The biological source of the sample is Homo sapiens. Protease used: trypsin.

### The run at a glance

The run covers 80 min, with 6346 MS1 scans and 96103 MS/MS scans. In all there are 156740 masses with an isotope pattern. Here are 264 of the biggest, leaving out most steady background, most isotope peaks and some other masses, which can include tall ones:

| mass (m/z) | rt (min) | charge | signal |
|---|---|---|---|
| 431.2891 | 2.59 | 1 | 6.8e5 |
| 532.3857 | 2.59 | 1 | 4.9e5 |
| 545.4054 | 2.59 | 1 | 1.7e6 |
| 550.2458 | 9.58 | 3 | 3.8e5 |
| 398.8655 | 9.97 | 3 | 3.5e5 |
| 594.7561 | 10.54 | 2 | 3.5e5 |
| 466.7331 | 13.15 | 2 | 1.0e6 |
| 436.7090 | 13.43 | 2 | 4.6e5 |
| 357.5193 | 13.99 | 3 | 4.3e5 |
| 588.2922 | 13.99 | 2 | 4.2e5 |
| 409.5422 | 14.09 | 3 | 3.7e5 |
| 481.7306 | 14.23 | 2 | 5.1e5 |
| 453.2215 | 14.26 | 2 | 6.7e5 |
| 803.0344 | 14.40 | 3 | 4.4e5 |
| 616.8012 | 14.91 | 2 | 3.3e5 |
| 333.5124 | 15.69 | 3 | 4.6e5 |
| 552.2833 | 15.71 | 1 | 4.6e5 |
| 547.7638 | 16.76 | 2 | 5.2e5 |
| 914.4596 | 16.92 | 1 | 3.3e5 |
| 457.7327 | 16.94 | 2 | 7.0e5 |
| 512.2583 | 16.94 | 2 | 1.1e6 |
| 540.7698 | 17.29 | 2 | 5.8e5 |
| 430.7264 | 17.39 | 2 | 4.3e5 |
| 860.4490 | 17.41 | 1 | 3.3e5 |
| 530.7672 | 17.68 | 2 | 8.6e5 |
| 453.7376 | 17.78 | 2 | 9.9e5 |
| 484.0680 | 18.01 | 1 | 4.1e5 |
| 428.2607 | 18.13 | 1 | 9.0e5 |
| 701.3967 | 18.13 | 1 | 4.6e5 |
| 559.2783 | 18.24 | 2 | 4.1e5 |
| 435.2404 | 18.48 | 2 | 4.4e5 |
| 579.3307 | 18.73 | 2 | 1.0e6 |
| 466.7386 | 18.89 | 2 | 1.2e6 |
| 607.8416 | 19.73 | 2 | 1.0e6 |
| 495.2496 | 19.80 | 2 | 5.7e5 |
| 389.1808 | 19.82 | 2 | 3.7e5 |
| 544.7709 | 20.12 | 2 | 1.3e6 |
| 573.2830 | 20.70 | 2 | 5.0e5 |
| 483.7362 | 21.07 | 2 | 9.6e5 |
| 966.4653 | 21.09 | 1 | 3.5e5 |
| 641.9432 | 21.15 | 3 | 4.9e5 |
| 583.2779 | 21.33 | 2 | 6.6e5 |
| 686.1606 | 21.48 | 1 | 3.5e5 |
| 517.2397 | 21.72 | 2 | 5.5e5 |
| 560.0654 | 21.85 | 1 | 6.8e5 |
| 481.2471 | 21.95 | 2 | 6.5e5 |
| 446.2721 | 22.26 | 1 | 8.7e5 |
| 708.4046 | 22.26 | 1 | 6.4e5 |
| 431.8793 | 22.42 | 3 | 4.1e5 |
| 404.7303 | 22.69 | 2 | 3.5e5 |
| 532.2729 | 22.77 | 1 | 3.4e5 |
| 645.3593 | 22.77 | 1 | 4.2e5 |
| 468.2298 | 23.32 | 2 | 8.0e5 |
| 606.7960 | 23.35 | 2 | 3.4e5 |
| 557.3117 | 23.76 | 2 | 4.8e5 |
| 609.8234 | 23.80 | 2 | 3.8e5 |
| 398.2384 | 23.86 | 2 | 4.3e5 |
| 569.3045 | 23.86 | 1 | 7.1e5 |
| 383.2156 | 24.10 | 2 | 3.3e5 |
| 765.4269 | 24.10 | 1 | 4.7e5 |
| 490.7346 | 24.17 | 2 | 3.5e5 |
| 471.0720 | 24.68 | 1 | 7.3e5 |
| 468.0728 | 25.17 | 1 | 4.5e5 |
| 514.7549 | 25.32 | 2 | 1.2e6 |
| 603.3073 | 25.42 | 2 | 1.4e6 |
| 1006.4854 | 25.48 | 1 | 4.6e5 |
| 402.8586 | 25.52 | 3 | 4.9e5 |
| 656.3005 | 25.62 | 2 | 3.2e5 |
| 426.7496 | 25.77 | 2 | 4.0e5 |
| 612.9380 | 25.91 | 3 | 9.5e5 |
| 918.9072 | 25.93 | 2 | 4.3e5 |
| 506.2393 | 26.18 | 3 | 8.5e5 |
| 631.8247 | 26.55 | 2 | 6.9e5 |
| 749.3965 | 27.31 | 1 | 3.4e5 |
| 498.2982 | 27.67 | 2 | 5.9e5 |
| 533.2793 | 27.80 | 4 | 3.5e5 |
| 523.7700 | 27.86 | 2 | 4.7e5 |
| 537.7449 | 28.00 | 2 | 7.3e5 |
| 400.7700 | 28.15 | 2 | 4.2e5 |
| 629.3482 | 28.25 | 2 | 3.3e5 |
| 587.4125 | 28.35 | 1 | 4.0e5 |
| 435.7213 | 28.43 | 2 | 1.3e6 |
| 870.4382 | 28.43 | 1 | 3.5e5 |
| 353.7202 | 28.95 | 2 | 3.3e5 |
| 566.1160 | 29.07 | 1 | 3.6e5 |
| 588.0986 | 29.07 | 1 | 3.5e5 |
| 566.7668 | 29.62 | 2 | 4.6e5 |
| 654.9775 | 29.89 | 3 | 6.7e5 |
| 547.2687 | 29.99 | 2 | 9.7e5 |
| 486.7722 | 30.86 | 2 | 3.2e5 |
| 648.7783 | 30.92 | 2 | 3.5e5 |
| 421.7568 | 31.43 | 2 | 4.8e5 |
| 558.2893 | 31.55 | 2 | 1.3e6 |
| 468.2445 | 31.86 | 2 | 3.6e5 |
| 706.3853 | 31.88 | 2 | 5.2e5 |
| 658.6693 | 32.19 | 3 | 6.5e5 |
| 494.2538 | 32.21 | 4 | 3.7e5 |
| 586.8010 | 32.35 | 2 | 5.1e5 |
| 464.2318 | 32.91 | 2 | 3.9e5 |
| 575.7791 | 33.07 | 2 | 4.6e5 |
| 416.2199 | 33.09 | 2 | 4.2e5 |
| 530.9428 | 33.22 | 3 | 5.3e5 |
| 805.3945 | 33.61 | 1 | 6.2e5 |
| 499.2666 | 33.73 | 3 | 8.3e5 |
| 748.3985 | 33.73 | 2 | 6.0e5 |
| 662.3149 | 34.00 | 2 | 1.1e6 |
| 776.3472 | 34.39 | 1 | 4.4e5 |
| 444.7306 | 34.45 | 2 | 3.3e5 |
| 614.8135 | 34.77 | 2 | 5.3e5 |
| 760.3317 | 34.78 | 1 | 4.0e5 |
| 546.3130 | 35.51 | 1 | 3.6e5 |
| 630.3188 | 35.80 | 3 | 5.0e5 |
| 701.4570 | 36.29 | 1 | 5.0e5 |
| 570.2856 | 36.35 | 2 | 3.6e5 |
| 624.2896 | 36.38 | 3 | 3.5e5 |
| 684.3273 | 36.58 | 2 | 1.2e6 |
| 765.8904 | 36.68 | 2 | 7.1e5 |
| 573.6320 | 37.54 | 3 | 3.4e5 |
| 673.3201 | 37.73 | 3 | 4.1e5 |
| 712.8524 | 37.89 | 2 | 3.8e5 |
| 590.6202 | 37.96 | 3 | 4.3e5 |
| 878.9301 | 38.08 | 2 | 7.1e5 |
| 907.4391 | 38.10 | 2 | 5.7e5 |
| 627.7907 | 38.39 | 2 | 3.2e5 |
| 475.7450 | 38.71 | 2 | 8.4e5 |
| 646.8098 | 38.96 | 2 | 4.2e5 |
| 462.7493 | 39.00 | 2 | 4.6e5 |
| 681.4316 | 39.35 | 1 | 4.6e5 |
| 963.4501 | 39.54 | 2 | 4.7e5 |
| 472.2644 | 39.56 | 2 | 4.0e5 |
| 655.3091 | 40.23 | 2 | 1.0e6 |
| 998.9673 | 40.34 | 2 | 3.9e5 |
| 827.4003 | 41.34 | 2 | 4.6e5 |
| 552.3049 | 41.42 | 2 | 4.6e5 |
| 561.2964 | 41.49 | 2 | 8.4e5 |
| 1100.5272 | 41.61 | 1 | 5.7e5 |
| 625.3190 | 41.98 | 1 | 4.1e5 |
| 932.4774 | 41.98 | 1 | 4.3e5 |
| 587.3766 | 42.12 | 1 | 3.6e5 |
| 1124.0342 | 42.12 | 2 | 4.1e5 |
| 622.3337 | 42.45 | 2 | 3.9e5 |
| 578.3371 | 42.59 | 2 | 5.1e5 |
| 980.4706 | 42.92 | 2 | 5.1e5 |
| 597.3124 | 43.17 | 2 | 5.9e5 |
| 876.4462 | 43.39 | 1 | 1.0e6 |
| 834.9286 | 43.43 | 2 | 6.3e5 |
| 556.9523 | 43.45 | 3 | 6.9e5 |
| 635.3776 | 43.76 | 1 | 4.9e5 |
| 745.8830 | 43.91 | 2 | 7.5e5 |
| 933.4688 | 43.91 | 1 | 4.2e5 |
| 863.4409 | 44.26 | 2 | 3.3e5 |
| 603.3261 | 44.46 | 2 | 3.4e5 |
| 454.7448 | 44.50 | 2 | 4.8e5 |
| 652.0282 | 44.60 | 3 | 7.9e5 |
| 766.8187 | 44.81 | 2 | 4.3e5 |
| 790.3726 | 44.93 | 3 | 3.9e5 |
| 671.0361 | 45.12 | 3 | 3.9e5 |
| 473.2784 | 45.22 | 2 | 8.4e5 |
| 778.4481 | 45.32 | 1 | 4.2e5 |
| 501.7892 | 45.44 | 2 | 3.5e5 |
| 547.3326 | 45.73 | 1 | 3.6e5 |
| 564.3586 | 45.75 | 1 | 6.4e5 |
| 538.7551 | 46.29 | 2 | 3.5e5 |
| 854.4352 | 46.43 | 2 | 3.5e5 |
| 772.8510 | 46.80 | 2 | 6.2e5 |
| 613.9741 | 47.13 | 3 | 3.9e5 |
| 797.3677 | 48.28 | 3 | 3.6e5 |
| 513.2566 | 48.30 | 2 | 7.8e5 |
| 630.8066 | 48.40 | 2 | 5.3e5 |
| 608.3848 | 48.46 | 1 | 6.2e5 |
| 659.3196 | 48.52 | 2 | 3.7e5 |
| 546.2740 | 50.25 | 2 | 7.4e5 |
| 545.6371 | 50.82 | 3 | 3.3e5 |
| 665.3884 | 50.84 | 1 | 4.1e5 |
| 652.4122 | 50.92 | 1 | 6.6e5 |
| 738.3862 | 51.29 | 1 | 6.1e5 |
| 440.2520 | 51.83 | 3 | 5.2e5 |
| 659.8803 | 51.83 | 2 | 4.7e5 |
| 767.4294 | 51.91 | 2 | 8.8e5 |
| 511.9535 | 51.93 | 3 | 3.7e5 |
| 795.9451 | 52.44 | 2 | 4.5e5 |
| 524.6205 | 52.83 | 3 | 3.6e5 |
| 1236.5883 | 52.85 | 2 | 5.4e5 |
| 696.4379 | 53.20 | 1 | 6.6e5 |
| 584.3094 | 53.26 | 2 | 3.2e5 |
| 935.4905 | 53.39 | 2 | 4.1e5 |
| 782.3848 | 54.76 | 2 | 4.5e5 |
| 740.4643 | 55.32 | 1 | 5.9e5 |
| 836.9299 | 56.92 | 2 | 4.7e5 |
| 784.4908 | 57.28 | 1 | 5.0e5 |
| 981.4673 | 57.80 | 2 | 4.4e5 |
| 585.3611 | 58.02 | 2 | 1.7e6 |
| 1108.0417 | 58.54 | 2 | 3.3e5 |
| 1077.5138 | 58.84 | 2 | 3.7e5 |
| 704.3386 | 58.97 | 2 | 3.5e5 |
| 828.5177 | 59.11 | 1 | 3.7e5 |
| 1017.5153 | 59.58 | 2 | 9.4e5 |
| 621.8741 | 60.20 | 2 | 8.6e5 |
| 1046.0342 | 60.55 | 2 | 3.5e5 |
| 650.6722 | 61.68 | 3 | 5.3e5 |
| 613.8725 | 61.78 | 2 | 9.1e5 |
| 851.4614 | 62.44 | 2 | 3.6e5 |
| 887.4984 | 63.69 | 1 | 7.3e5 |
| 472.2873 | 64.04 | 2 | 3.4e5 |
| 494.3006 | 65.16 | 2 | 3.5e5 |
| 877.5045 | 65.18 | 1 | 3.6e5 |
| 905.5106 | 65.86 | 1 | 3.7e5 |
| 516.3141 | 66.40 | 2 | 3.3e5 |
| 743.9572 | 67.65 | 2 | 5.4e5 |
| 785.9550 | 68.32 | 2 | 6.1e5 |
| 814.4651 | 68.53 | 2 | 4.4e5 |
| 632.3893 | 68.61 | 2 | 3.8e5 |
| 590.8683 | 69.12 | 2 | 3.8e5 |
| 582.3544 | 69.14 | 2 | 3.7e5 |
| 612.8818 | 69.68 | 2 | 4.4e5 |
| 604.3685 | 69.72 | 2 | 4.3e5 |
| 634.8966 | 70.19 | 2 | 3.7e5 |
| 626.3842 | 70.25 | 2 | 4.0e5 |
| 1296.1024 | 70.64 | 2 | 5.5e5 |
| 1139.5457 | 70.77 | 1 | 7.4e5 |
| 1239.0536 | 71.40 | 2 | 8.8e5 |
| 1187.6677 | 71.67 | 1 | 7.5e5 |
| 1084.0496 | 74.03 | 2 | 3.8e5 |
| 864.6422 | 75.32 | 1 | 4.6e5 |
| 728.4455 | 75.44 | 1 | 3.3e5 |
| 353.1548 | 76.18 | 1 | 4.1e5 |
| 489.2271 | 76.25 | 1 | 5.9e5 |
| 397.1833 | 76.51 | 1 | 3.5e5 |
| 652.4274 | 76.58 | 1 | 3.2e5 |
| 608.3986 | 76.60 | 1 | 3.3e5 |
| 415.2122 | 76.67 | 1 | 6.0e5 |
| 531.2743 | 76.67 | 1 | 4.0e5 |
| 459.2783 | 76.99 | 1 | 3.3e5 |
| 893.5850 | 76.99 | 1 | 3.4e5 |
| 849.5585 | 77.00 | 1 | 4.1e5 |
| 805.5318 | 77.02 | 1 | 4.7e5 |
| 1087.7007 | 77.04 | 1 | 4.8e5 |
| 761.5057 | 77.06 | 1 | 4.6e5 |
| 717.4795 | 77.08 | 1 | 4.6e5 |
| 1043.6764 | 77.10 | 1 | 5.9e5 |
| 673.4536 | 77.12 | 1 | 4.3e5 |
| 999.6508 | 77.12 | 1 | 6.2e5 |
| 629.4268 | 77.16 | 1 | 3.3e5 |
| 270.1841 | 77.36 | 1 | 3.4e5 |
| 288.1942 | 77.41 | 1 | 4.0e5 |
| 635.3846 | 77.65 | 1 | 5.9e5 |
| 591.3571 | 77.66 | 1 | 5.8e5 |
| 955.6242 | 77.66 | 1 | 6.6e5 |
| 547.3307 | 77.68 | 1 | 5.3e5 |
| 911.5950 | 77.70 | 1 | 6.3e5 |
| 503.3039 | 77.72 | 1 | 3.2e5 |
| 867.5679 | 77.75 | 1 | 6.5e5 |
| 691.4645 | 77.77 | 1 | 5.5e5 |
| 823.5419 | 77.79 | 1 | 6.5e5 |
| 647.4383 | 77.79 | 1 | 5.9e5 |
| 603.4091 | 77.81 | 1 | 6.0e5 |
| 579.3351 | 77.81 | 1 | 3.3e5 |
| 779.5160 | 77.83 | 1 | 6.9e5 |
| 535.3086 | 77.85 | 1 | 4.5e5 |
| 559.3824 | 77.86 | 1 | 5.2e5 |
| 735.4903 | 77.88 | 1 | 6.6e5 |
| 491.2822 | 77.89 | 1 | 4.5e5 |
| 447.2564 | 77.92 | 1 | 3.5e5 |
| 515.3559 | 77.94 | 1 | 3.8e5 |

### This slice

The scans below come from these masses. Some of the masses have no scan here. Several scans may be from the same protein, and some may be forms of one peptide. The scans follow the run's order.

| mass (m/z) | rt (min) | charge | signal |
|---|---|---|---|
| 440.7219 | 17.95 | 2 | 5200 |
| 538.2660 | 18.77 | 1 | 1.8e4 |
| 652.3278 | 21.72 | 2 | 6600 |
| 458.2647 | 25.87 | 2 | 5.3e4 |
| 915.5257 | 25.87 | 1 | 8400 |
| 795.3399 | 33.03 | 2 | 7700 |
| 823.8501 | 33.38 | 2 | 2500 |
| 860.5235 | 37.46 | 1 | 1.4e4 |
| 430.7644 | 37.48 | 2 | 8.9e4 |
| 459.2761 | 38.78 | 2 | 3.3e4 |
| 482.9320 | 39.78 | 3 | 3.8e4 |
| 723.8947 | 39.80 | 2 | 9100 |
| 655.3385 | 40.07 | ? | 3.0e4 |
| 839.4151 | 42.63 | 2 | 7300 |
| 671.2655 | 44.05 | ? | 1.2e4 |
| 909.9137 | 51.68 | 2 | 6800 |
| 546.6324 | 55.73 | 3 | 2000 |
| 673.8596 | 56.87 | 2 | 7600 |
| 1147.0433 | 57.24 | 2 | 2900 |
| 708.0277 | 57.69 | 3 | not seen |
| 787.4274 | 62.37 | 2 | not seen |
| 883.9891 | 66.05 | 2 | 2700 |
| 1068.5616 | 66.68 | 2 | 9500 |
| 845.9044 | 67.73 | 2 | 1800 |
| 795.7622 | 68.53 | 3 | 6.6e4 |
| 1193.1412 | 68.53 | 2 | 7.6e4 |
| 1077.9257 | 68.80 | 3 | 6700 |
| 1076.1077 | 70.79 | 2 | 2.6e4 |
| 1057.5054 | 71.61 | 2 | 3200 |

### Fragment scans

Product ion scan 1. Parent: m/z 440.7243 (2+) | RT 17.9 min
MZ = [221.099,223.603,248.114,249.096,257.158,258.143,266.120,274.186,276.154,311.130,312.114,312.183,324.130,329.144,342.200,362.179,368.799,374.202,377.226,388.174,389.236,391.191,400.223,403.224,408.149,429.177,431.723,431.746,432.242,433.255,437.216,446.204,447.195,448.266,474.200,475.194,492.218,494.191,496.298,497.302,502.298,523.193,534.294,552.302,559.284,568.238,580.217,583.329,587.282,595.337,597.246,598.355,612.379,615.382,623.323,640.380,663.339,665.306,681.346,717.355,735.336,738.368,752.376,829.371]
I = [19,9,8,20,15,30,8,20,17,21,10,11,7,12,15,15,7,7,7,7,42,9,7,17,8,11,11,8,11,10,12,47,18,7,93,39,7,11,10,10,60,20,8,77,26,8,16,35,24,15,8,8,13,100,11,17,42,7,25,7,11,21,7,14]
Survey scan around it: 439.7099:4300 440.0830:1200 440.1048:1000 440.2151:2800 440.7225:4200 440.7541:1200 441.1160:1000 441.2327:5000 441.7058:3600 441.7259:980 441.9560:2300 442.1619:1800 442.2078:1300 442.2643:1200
Candidate: QAEYIEK 98%
Peak identities: y2-H2O = 258.143, y2 = 276.154, b3-H2O = 311.130, b3-NH3 = 312.114, b3 = 329.144, y3 = 389.236, precursor-H2O 2+ = 431.723, b4-H2O = 474.200, b4 = 492.218, y4-H2O = 534.294, y4 = 552.302, b5-H2O = 587.282, y5-H2O = 663.339, y5 = 681.346, y6 = 752.376

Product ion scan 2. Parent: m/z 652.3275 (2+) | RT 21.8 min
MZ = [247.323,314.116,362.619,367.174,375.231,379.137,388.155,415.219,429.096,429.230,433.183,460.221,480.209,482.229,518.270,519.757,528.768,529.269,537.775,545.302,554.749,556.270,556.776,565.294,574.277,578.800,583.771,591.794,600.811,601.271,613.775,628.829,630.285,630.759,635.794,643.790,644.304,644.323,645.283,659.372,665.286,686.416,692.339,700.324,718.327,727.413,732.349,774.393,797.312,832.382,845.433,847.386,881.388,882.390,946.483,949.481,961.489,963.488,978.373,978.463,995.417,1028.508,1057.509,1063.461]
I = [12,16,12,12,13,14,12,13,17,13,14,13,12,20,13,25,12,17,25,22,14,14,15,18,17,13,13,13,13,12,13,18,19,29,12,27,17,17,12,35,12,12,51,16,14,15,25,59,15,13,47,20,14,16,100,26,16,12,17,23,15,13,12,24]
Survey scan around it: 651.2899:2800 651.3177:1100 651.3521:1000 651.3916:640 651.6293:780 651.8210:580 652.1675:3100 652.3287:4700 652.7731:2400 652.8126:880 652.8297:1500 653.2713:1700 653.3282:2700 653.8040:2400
Candidate: SAAQTADGGGLVEK 99%
Peak identities: y11-H2O 2+ = 528.768, y11-NH3 2+ = 529.269, y11 2+ = 537.775, b7 = 645.283, y7 = 659.372, y8 = 774.393, y9 = 845.433, y10 = 946.483, b12 = 1028.508, y11-NH3 = 1057.509

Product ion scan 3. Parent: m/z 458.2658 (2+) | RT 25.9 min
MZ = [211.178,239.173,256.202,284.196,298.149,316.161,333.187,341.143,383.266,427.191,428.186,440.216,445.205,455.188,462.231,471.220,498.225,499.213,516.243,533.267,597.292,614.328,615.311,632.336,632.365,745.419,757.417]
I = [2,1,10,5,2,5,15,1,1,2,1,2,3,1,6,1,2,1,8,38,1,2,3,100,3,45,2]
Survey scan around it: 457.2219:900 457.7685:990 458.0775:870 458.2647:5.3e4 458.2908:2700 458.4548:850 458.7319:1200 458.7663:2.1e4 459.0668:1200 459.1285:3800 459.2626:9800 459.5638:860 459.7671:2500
Candidate: [Carbamidomethyl]-ILVAEGTR 85%
Peak identities: a2 = 256.202, b2 = 284.196, y3-NH3 = 316.161, y3 = 333.187, b3 = 383.266, y4-NH3 = 445.205, y4 = 462.231, y5-NH3 = 516.243, y5 = 533.267, y6-H2O = 614.328, y6-NH3 = 615.311, y6 = 632.336, y7 = 745.419

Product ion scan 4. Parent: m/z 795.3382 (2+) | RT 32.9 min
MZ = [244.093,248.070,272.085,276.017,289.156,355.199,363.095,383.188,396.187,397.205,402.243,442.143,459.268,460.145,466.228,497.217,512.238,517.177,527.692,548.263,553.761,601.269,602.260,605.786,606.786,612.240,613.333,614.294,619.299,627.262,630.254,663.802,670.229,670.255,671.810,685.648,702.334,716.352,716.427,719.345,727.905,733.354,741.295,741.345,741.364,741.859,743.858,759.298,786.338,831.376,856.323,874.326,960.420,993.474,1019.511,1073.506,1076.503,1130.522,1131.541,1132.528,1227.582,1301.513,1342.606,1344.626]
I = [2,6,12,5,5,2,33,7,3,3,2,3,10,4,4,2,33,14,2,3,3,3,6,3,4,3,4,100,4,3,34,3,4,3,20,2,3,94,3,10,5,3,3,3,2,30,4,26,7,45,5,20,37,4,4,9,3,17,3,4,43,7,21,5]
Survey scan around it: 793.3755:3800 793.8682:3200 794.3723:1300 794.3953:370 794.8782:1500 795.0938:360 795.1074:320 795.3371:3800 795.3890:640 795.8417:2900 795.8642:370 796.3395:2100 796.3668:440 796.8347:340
Candidate: SC[Carbamidomethyl]DPGLEDPC[Carbamidomethyl]GLNR 99%
Peak identities: b2 = 248.070, b3 = 363.095, internal PGLE = 397.205, y3 = 402.243, b4-H2O = 442.143, y4 = 459.268, b4 = 460.145, internal PGLED = 512.238, b5 = 517.177, a6 = 602.260, y11-NH3 2+ = 605.786, b6-H2O = 612.240, y11 2+ = 614.294, y5 = 619.299, b6 = 630.254, y12 2+ = 671.810, y6 = 716.352, b7-H2O = 741.295, b7 = 759.298, precursor-H2O 2+ = 786.338, y7 = 831.376, b8 = 874.326, y8 = 960.420, y9 = 1073.506, y10 = 1130.522, y11 = 1227.582, b12 = 1301.513, y12 = 1342.606

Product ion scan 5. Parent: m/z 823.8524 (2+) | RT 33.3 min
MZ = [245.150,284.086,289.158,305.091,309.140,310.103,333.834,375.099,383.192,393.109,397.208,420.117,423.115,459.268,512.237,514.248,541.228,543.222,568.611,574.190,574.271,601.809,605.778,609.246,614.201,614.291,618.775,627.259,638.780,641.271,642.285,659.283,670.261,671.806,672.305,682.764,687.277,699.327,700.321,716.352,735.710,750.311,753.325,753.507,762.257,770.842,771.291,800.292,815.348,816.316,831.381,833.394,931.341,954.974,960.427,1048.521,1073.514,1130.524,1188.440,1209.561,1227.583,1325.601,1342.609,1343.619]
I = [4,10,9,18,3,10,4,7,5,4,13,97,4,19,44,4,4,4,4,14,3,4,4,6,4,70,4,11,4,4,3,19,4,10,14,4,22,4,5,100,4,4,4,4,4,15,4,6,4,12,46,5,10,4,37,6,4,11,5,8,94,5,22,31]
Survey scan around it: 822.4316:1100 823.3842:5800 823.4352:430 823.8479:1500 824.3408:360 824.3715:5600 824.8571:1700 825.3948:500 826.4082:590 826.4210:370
Compared with scan 4, the neutral mass is about 57.03 Da heavier. The peaks in common include that scan's y7, y8, y9, y10, y11, y11 2+, y12 and y12 2+. Shifted by that mass: scan 4's b2 to 305.091, b3 to 420.117, b6 to 687.277, b7 to 816.316, b8 to 931.341.
Candidate: [Carbamidomethyl]-SC[Carbamidomethyl]DPGLEDPC[Carbamidomethyl]GLNR 90%
Peak identities: y2 = 289.158, b2 = 305.091, internal DPGL = 383.192, internal PGLE = 397.208, b3 = 420.117, y4 = 459.268, internal PGLED = 512.237, b5 = 574.190, y11-NH3 2+ = 605.778, y11 2+ = 614.291, a6 = 659.283, y12 2+ = 671.806, y12 2+ isotope = 672.305, b6 = 687.277, y6-NH3 = 699.327, y6 = 716.352, precursor-NH3 2+ = 815.348, b7 = 816.316, y7 = 831.381, b8 = 931.341, y8 = 960.427, y9 = 1073.514, y10 = 1130.524, b10 = 1188.440, y11-H2O = 1209.561, y11 = 1227.583, y12-NH3 = 1325.601, y12 = 1342.609, y12 isotope = 1343.619

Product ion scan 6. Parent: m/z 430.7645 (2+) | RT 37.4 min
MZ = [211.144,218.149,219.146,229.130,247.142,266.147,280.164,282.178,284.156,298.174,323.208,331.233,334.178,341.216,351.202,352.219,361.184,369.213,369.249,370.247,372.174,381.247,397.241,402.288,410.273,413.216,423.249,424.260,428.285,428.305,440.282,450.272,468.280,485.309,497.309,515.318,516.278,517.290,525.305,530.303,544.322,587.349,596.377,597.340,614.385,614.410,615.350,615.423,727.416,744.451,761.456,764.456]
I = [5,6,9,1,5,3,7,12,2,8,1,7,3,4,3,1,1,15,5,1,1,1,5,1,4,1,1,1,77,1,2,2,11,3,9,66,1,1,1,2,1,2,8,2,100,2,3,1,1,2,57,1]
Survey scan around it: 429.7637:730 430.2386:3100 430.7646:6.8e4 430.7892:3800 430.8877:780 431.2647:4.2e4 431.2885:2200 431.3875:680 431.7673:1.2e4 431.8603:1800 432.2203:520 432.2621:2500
Candidate: VFVSPLAK 99%
Peak identities: internal PL = 211.144, y2 = 218.149, a2 = 219.146, b2-H2O = 229.130, b2 = 247.142, internal SPL-H2O = 280.164, internal PLA = 282.178, internal SPL = 298.174, y3 = 331.233, internal FVS = 334.178, internal SPLA = 369.213, internal VSPL = 397.241, y4-H2O = 410.273, y4 = 428.285, y5-H2O = 497.309, y5 = 515.318, y6-H2O = 596.377, y6 = 614.385, y7 = 761.456

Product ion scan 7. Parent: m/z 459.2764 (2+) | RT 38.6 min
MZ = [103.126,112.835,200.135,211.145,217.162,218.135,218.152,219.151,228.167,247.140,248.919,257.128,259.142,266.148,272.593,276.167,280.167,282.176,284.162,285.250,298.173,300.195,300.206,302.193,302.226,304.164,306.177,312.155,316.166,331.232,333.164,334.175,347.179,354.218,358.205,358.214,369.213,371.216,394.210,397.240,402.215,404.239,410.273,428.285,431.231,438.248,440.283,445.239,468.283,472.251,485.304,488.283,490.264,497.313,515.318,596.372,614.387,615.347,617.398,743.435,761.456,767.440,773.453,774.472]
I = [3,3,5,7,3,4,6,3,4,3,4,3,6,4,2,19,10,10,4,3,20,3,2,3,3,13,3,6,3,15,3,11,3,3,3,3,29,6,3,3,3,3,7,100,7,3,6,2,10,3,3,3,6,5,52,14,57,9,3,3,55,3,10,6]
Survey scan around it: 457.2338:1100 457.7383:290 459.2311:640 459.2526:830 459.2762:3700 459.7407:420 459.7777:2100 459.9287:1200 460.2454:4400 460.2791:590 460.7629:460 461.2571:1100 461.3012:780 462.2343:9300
Compared with scan 6, the neutral mass is about 57.02 Da heavier. Shared peaks include that scan's y2, y3, y4, y5, y6 and y7. Shifted by that mass: scan 6's b2 to 304.164.
Candidate: [Carbamidomethyl]-VFVSPLAK 85%
Peak identities: internal PL = 211.145, y2 = 218.152, internal VSP-H2O = 266.148, a2 = 276.167, internal SPL-H2O = 280.167, internal VSP = 284.162, internal SPL = 298.173, b2 = 304.164, internal FVS-H2O = 316.166, y3 = 331.232, internal FVS = 334.175, internal SPLA = 369.213, y4-H2O = 410.273, y4 = 428.285, internal FVSP = 431.231, b4-H2O = 472.251, b4 = 490.264, y5-H2O = 497.313, y5 = 515.318, y6-H2O = 596.372, y6 = 614.387, y7-H2O = 743.435, y7 = 761.456

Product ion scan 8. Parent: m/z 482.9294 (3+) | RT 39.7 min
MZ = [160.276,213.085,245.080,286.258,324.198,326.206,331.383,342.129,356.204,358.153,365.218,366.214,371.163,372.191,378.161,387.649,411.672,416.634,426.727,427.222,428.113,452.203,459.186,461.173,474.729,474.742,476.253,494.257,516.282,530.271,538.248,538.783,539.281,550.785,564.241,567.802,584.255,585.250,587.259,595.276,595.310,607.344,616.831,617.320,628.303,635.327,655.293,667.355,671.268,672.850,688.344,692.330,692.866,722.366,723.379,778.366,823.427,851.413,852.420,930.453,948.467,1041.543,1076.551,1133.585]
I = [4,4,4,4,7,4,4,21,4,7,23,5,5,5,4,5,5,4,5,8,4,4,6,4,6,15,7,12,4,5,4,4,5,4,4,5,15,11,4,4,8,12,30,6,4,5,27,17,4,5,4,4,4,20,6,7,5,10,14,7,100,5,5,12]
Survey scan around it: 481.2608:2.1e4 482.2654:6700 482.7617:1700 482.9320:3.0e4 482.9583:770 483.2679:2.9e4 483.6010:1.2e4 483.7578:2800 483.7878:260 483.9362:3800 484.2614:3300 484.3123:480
Candidate: ITVGKPEDIEAFK 99%
Peak identities: internal PED = 342.129, y3 = 365.218, y8 2+ = 474.742, y4-H2O = 476.253, y4 = 494.257, y9-NH3 2+ = 530.271, y9 2+ = 538.783, internal PEDIE = 584.255, y5 = 607.344, y11 2+ = 616.831, internal PEDIEA = 655.293, y12 2+ = 667.355, y6 = 722.366, b8-NH3 = 823.427, y7 = 851.413, y8-H2O = 930.453, y8 = 948.467, y9 = 1076.551, y10 = 1133.585

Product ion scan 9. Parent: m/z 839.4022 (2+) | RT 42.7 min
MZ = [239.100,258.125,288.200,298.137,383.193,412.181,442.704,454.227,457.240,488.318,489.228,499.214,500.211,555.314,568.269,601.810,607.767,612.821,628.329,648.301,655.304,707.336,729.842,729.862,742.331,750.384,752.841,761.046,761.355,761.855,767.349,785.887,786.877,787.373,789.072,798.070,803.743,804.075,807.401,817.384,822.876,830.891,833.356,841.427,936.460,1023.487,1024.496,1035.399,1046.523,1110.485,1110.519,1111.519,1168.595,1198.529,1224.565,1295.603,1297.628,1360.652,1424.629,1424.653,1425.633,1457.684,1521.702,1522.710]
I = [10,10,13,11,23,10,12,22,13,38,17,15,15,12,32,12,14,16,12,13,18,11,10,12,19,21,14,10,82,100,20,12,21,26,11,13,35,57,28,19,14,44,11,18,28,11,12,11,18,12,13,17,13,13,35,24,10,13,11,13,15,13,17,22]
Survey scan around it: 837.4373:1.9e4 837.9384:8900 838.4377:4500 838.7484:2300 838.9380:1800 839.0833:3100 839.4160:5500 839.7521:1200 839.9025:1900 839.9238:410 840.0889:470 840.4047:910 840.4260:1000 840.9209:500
Candidate: [Carbamidomethyl]-VPEANSSWM[Oxidation]DTVIR 90%
Peak identities: y2 = 288.200, internal PEA = 298.137, b3 = 383.193, internal PEAN = 412.181, b4 = 454.227, y4 = 488.318, internal PEANS = 499.214, b5 = 568.269, y11 2+ = 648.301, b6 = 655.304, b7 = 742.331, y6 = 750.384, y13-NH3 2+ = 752.841, y13 2+ = 761.355, y13 2+ isotope = 761.855, precursor-CH4SO 2+ = 807.401, precursor-NH3 2+ = 830.891, y7 = 936.460, y8 = 1023.487, y8 isotope = 1024.496, y9-CH4SO = 1046.523, y9 = 1110.519, y9 isotope = 1111.519, y10 = 1224.565, y11 = 1295.603, y12-CH4SO = 1360.652, y12 = 1424.653, y13 = 1521.702, y13 isotope = 1522.710

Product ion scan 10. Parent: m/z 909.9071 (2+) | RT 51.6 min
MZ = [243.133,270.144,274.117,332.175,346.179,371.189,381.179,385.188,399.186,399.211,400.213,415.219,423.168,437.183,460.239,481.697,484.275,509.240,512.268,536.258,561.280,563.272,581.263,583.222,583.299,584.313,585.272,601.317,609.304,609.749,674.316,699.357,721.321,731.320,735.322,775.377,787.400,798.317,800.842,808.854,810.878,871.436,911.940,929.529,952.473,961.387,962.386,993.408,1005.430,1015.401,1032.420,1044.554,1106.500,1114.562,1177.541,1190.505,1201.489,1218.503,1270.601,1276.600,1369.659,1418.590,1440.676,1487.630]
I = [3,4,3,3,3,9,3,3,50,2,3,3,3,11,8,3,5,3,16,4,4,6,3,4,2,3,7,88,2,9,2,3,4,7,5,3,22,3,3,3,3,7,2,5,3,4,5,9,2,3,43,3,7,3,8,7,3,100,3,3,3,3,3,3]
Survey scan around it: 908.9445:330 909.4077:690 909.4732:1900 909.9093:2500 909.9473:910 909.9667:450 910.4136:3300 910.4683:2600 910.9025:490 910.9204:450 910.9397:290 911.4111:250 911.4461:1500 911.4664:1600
Candidate: HLC[Carbamidomethyl]GDTNYAWPTAEIA 90%
Peak identities: internal EI = 243.133, internal PTA = 270.144, internal WPT = 385.188, internal PTAE = 399.186, internal TAEI = 415.219, internal PTAEI = 512.268, b5 = 583.222, y6-H2O = 583.299, y6 = 601.317, b10 2+ = 609.749, b13-H2O 2+ = 735.322, y7 = 787.400, b7 = 798.317, b14 2+ = 808.854, b8 = 961.387, b9-NH3 = 1015.401, b9 = 1032.420, a10 = 1190.505, b10-NH3 = 1201.489, b10 = 1218.503, b13 = 1487.630

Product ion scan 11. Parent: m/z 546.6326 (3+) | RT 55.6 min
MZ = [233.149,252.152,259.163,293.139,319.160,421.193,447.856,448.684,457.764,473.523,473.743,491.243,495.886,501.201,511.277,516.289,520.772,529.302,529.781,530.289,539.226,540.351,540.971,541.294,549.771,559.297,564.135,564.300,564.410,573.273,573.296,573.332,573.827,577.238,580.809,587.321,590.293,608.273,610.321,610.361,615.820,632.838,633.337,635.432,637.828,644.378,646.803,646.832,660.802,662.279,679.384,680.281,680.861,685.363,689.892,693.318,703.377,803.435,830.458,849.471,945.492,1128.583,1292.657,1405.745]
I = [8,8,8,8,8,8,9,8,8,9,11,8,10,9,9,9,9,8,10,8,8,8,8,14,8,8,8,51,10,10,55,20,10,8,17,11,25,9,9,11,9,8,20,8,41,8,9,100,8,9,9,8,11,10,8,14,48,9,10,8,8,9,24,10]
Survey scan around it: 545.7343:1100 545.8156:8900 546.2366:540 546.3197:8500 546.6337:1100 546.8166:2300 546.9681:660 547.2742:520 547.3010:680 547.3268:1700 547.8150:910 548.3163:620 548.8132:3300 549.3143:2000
Candidate: RKPVEGYDISFLIT 99%
Peak identities: y2 = 233.149, b9-H2O 2+ = 520.772, b9 2+ = 529.781, b10-H2O 2+ = 564.300, b10 2+ = 573.296, b5 = 610.361, b11-H2O 2+ = 637.828, b11 2+ = 646.832, b12 2+ = 703.377, b7 = 830.458, b8 = 945.492, b10-NH3 = 1128.583, b11 = 1292.657, b12 = 1405.745

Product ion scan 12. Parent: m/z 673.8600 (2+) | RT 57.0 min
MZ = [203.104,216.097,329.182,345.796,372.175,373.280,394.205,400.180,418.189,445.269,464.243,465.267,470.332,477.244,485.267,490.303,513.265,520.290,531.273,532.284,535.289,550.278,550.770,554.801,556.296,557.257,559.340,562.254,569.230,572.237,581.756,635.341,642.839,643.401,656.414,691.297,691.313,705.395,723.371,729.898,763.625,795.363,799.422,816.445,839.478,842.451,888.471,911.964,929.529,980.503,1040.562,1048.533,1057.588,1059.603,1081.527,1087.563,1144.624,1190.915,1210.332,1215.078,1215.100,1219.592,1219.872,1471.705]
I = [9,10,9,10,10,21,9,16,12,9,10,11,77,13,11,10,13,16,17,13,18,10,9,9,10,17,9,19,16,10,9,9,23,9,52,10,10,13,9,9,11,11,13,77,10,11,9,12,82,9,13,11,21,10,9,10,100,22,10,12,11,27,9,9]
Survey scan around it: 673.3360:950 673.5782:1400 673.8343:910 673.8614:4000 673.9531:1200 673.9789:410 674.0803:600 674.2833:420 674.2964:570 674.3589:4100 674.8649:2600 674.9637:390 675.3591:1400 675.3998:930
Candidate: TTSQLC[Carbamidomethyl]WPLLK 99%
Peak identities: b2 = 203.104, internal SQ = 216.097, internal SQL = 329.182, y3 = 373.280, b4-H2O = 400.180, b4 = 418.189, y7 2+ = 465.267, y4 = 470.332, b5-H2O = 513.265, b5 = 531.273, internal LC[Carbamidomethyl]WP = 557.257, y5 = 656.414, b6 = 691.313, y6-NH3 = 799.422, y6 = 816.445, y7 = 929.529, y8-NH3 = 1040.562, y8 = 1057.588, y9 = 1144.624

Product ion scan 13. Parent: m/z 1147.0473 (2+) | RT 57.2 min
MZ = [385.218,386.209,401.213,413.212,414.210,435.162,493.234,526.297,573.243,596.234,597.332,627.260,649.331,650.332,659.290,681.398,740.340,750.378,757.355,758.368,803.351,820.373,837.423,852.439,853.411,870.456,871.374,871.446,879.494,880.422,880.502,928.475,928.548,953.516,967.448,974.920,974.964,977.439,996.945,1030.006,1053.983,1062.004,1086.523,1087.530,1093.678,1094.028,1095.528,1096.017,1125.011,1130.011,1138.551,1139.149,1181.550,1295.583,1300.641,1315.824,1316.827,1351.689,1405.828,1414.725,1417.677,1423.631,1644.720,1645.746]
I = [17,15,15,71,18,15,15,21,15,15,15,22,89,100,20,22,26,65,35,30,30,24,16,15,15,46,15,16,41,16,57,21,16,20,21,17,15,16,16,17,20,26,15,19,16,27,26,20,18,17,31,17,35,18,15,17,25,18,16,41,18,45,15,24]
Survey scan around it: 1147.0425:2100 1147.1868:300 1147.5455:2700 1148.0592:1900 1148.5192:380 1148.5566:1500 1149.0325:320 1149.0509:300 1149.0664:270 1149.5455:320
Candidate: GNQLC[Carbamidomethyl]ALLGADSDVETPSNFGK 90%
Peak identities: a4 = 385.218, b4 = 413.212, b5 = 573.243, b6-NH3 = 627.260, y6 = 649.331, b7-NH3 = 740.340, y7 = 750.378, b7 = 757.355, b8-H2O = 852.439, b8-NH3 = 853.411, b8 = 870.456, b11-H2O = 1095.528, precursor-NH3 2+ = 1138.551, y12 = 1295.583, y14 = 1423.631

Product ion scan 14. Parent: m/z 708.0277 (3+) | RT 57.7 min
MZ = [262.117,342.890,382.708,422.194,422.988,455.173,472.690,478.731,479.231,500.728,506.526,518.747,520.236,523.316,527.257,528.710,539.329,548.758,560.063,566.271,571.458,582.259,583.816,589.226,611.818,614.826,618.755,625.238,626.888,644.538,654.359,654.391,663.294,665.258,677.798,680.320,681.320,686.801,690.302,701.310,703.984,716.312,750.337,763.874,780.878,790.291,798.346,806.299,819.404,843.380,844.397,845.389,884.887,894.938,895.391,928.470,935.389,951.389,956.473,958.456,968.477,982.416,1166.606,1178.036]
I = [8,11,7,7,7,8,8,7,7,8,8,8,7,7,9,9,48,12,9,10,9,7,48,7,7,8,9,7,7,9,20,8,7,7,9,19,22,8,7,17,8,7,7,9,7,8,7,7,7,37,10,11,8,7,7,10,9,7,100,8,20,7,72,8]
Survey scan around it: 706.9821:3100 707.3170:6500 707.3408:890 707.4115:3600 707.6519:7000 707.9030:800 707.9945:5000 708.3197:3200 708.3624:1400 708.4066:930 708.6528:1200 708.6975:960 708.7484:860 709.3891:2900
Candidate: RDFFNYLPLSSQDPAPVR 90%
Peak identities: internal FN = 262.117, y7-H2O 2+ = 382.708, b6 2+ = 422.194, b7 2+ = 478.731, b7 2+ isotope = 479.231, b8-NH3 2+ = 518.747, b8 2+ = 527.257, y5 = 539.329, b4 = 566.271, y11 2+ = 583.816, y6 = 654.359, b5-NH3 = 663.294, b5 = 680.320, b6 = 843.380, a7 = 928.470, b7 = 956.473, b9 = 1166.606

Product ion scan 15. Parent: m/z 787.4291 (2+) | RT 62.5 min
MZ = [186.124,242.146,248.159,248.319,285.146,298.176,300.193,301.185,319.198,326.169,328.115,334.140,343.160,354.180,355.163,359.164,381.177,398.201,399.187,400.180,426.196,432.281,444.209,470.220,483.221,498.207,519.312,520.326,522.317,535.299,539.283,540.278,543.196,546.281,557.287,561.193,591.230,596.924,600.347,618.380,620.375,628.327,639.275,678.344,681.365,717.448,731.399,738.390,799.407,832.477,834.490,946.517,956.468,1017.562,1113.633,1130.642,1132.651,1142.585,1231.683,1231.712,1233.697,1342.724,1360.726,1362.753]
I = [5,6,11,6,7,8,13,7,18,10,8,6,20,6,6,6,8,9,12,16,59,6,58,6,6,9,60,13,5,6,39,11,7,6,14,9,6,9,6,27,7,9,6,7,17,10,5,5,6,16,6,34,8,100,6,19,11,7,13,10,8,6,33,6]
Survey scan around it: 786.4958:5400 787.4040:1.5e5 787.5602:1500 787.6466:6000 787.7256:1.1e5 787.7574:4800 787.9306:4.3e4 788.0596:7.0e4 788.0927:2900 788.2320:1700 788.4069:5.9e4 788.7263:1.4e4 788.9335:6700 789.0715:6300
Candidate: [Carbamidomethyl]-GVETIANDVVSLATK 75%
Peak identities: a2 = 186.124, y2 = 248.159, internal VSL = 300.193, y3-H2O = 301.185, y3 = 319.198, b3 = 343.160, internal ANDV = 400.180, b4-H2O = 426.196, y4 = 432.281, b4 = 444.209, y5 = 519.312, b5-H2O = 539.283, b5 = 557.287, y6 = 618.380, b6 = 628.327, y7 = 717.448, y8 = 832.477, y9 = 946.517, b9 = 956.468, y10 = 1017.562, y11 = 1130.642, y12 = 1231.683, y13-H2O = 1342.724, y13 = 1360.726

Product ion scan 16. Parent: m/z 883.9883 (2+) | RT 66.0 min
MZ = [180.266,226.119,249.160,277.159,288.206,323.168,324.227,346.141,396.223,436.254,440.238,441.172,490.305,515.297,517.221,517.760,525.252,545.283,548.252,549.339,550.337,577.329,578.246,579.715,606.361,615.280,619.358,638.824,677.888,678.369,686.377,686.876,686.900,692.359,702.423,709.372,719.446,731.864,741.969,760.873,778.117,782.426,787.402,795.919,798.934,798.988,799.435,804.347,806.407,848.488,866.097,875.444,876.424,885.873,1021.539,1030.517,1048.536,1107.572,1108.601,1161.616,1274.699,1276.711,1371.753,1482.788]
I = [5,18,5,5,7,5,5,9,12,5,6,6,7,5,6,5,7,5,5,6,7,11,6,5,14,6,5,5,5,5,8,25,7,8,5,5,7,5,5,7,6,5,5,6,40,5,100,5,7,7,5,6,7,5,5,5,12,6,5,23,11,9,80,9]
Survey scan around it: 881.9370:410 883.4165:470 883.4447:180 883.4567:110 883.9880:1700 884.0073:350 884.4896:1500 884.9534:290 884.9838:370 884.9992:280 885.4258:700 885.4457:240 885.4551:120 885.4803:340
Candidate: GLPQPLLELNDSPVFK 99%
Peak identities: internal PQ = 226.119, y2-NH3 = 277.159, internal PLL = 324.227, b4 = 396.223, internal LPQP = 436.254, y4 = 490.305, internal PQPLL = 549.339, y5 = 577.329, b6 = 606.361, y12 2+ = 686.377, y6 = 692.359, b7-NH3 = 702.423, b7 = 719.446, y14 2+ = 798.934, y7 = 806.407, b8 = 848.488, y9-H2O = 1030.517, y9 = 1048.536, y10 = 1161.616, y11 = 1274.699, y12 = 1371.753, y13-NH3 = 1482.788

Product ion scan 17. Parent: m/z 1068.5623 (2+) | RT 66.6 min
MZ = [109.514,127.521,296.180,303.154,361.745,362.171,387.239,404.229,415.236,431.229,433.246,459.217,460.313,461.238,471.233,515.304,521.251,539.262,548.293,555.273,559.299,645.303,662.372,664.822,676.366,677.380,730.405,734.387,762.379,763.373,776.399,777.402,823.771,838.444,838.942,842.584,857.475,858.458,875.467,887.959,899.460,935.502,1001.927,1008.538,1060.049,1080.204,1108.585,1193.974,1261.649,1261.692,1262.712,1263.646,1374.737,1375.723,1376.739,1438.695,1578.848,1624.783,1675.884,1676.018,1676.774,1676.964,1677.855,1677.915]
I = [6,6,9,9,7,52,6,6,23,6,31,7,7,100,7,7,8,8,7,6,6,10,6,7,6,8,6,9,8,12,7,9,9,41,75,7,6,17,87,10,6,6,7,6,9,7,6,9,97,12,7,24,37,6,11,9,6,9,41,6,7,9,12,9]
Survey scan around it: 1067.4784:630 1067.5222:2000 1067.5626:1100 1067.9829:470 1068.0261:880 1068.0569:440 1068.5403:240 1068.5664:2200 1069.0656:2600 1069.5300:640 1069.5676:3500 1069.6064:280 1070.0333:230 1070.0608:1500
Candidate: FVDVPGFLPGTAQEYGGIIR 90%
Peak identities: b3 = 362.171, internal PGFL = 415.236, a4 = 433.246, b4 = 461.238, a7 = 734.387, b7 = 762.379, y16 2+ = 838.444, y16 2+ isotope = 838.942, b8 = 875.467, y8 = 935.502, precursor-NH3 2+ = 1060.049, y12 = 1261.649, y13 = 1374.737, y15 = 1578.848, y16 = 1675.884

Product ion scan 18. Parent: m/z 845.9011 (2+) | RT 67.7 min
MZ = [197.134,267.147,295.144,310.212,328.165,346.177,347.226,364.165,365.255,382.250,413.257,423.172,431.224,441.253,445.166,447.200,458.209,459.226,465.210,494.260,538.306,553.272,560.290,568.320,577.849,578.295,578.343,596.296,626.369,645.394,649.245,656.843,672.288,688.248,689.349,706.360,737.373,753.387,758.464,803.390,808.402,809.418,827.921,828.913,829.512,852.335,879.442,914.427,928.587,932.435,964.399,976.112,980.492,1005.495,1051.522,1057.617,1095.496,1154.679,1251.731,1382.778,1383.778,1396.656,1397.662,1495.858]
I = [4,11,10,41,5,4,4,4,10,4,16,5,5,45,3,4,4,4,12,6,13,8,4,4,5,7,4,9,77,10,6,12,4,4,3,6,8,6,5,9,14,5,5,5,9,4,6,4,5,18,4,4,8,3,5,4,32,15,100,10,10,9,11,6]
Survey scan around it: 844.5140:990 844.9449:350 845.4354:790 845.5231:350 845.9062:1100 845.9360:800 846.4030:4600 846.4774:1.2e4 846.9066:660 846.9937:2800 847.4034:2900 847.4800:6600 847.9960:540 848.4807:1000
Candidate: FFSTLYENC[Carbamidomethyl]FHIL 99%
Peak identities: a2 = 267.147, b2 = 295.144, b3-H2O = 364.165, y3 = 382.250, y7-NH3 2+ = 458.209, b4-H2O = 465.210, b5-H2O = 578.295, y5 = 689.349, y6 = 803.390, y7-H2O = 914.427, y7 = 932.435, y8 = 1095.496, y11 = 1396.656, y11 isotope = 1397.662

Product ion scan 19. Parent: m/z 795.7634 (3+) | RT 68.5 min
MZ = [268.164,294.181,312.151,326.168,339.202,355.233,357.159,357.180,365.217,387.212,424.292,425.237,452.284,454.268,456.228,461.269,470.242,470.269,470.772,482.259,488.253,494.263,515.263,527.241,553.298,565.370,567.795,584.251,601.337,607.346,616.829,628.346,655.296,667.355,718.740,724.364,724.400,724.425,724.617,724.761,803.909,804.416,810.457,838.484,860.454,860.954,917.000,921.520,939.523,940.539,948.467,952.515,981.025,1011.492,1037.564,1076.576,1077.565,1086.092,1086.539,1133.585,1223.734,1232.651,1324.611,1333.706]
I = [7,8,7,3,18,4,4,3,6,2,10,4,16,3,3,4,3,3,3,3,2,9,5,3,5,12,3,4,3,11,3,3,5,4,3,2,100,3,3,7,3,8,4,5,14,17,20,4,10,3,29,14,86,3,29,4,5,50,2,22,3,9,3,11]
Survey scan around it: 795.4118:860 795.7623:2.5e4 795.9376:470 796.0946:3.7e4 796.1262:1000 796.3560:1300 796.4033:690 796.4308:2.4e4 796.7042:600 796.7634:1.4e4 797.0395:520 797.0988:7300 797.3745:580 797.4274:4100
Against scan 8, this peptide measures about 938.50 Da heavier. Recurring here: scan 8's y3, y4, y5, y8, y10, y11 2+ and y12 2+.
Candidate: DVPIGAIIC[Carbamidomethyl]ITVGKPEDIEAFK 99%
Peak identities: internal PIG = 268.164, y2 = 294.181, b3 = 312.151, internal PIGA = 339.202, internal IGAI = 355.233, y3 = 365.217, b4 = 425.237, internal PIGAI = 452.284, a5 = 454.268, b5 = 482.259, internal IC[Carbamidomethyl]IT = 488.253, y4 = 494.263, b6 = 553.298, internal PIGAII = 565.370, y5 = 607.346, y11 2+ = 616.829, internal PEDIEA = 655.296, y12 2+ = 667.355, y20 3+ = 724.400, y14 2+ = 803.909, y15 2+ = 860.454, y15 2+ isotope = 860.954, y16 2+ = 917.000, y8 = 948.467, y17 2+ = 952.515, y18 2+ = 981.025, y19 2+ = 1037.564, y9 = 1076.576, y20-NH3 2+ = 1077.565, y20 2+ = 1086.092, y10 = 1133.585, y11 = 1232.651, y12 = 1333.706

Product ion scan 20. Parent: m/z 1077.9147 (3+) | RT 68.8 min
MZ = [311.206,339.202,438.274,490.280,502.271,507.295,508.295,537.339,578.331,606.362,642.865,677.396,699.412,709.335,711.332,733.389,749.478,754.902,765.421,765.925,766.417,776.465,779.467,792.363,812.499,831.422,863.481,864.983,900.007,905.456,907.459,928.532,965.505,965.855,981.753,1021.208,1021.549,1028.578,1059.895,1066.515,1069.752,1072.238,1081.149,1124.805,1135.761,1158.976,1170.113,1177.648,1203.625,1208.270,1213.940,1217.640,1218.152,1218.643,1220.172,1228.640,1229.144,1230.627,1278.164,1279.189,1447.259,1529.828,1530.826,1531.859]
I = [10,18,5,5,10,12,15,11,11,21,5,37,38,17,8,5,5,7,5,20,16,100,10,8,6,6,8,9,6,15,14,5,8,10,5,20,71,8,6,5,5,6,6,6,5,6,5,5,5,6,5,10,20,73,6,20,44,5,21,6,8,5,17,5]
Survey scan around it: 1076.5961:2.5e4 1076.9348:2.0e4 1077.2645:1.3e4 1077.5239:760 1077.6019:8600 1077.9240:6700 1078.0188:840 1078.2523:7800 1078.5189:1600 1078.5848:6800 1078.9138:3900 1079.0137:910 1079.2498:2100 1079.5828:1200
Candidate: no reliable match

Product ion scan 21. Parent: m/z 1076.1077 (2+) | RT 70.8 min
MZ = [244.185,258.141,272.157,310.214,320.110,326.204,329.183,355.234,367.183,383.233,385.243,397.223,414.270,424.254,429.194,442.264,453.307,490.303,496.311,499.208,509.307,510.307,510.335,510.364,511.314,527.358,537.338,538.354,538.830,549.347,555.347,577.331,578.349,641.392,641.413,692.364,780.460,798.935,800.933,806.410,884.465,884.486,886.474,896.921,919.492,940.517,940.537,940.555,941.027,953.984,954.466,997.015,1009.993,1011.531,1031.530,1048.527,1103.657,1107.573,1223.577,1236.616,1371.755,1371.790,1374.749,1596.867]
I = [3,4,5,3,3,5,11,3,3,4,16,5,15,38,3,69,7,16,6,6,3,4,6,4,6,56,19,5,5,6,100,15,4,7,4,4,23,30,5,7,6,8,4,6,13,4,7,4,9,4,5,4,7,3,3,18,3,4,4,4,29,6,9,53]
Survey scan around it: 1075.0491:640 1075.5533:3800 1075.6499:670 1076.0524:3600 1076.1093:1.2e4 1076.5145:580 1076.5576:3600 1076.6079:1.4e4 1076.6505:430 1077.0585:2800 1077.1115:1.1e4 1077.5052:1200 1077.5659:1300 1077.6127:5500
Against scan 16, the neutral mass is about 384.24 Da heavier. Recurring here: scan 16's y4, y5, y6, y7, y9, y12 and y14 2+. Shifted by that mass: that scan's b4 to 780.460 (b8 here).
Candidate: SAILGLPQPLLELNDSPVFK 99%
Peak identities: b3 = 272.157, internal AILG = 355.234, b4 = 385.243, a5 = 414.270, b5-H2O = 424.254, b5 = 442.264, y4 = 490.303, a6 = 527.358, b6-H2O = 537.338, b6 = 555.347, y5 = 577.331, y6 = 692.364, b8 = 780.460, y14 2+ = 798.935, y7 = 806.410, y8 = 919.492, y17 2+ = 940.537, y9 = 1048.527, y12 = 1371.755, y14 = 1596.867

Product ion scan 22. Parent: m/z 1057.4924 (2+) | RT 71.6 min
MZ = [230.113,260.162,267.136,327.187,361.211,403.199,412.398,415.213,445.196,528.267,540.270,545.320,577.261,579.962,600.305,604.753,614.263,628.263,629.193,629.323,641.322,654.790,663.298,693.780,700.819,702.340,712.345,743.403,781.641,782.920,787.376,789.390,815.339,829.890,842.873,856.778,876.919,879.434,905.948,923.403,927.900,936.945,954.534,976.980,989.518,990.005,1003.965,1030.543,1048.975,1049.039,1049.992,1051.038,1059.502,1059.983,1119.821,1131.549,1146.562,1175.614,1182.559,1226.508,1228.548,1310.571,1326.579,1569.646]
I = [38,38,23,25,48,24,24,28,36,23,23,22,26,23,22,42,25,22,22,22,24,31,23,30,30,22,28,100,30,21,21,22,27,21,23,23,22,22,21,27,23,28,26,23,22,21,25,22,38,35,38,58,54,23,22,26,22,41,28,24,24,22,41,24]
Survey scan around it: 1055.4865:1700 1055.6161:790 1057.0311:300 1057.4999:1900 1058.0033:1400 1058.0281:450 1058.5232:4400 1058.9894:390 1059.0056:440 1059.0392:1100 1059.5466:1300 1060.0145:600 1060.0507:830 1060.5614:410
Candidate: AGPSMQQDFYTVEDLATQL 85%
Peak identities: y2 = 260.162, y3 = 361.211, y4-NH3 = 415.213, y5 = 545.320, y7 = 789.390, b8 = 815.339, y9 = 989.518, precursor-NH3 2+ = 1048.975, b11 = 1226.508, b14 = 1569.646

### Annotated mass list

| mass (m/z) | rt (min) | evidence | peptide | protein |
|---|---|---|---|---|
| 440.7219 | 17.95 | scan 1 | QAEYIEK | PCCB (or a close relative) |
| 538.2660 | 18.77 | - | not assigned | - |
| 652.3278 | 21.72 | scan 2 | SAAQTADGGGLVEK | XPO5 |
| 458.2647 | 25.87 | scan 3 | [Carbamidomethyl]-ILVAEGTR | DLAT |
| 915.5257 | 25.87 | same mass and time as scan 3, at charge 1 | [Carbamidomethyl]-ILVAEGTR | DLAT |
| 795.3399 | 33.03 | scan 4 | SC[Carbamidomethyl]DPGLEDPC[Carbamidomethyl]GLNR | XPO5 |
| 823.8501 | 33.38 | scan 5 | [Carbamidomethyl]-SC[Carbamidomethyl]DPGLEDPC[Carbamidomethyl]GLNR | XPO5 |
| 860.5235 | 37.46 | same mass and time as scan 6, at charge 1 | VFVSPLAK | DLAT |
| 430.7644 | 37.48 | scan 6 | VFVSPLAK | DLAT |
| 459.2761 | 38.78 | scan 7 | [Carbamidomethyl]-VFVSPLAK | DLAT |
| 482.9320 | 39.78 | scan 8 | ITVGKPEDIEAFK | DLAT |
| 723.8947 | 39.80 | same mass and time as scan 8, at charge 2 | ITVGKPEDIEAFK | DLAT |
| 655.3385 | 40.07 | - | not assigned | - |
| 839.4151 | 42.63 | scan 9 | [Carbamidomethyl]-VPEANSSWM[Oxidation]DTVIR | DLAT |
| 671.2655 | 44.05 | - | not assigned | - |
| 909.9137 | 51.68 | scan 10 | HLC[Carbamidomethyl]GDTNYAWPTAEIA | PCCB |
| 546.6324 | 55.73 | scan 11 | RKPVEGYDISFLIT | ARPC4 |
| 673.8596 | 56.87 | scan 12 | TTSQLC[Carbamidomethyl]WPLLK | XPO5 |
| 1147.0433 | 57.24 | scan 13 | GNQLC[Carbamidomethyl]ALLGADSDVETPSNFGK | XPO5 |
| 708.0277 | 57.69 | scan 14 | RDFFNYLPLSSQDPAPVR | PCCB |
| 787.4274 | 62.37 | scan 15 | [Carbamidomethyl]-GVETIANDVVSLATK (uncertain) | DLAT, if the peptide is right |
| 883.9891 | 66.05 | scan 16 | GLPQPLLELNDSPVFK | XPO5 |
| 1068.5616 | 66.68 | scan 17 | FVDVPGFLPGTAQEYGGIIR | PCCB |
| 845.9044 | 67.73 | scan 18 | FFSTLYENC[Carbamidomethyl]FHIL | XPO5 |
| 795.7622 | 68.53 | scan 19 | DVPIGAIIC[Carbamidomethyl]ITVGKPEDIEAFK | DLAT |
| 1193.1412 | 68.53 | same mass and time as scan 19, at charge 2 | DVPIGAIIC[Carbamidomethyl]ITVGKPEDIEAFK | DLAT |
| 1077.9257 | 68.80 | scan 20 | not assigned | - |
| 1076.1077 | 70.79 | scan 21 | SAILGLPQPLLELNDSPVFK | XPO5 |
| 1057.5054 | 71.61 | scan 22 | AGPSMQQDFYTVEDLATQL | XPO5 |

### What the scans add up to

- Scans 1, 10, 14 and 17: 4 peptides of Propionyl-CoA carboxylase beta chain, mitochondrial (PCCB, P05166). These scans cover residues 272-289, 391-410, 446-461 and 483-489 of its 539 residues. 1 of the peptides could also come from a close relative.
- Scans 2, 4, 5, 12, 13, 16, 18, 21 and 22: 8 peptides of Exportin-5 (XPO5, Q9HAV4). These scans cover residues 301-314, 330-351, 705-718, 811-830, 839-851, 854-872 and 1047-1057 of its 1204 residues.
- Scans 3, 6, 7, 8, 9 and 19: 5 peptides of Dihydrolipoyllysine-residue acetyltransferase component of pyruvate dehydrogenase complex, mitochondrial (DLAT, P10515). These scans cover residues 148-177, 355-362 and 491-504 of its 647 residues. Scan 15 may belong here too.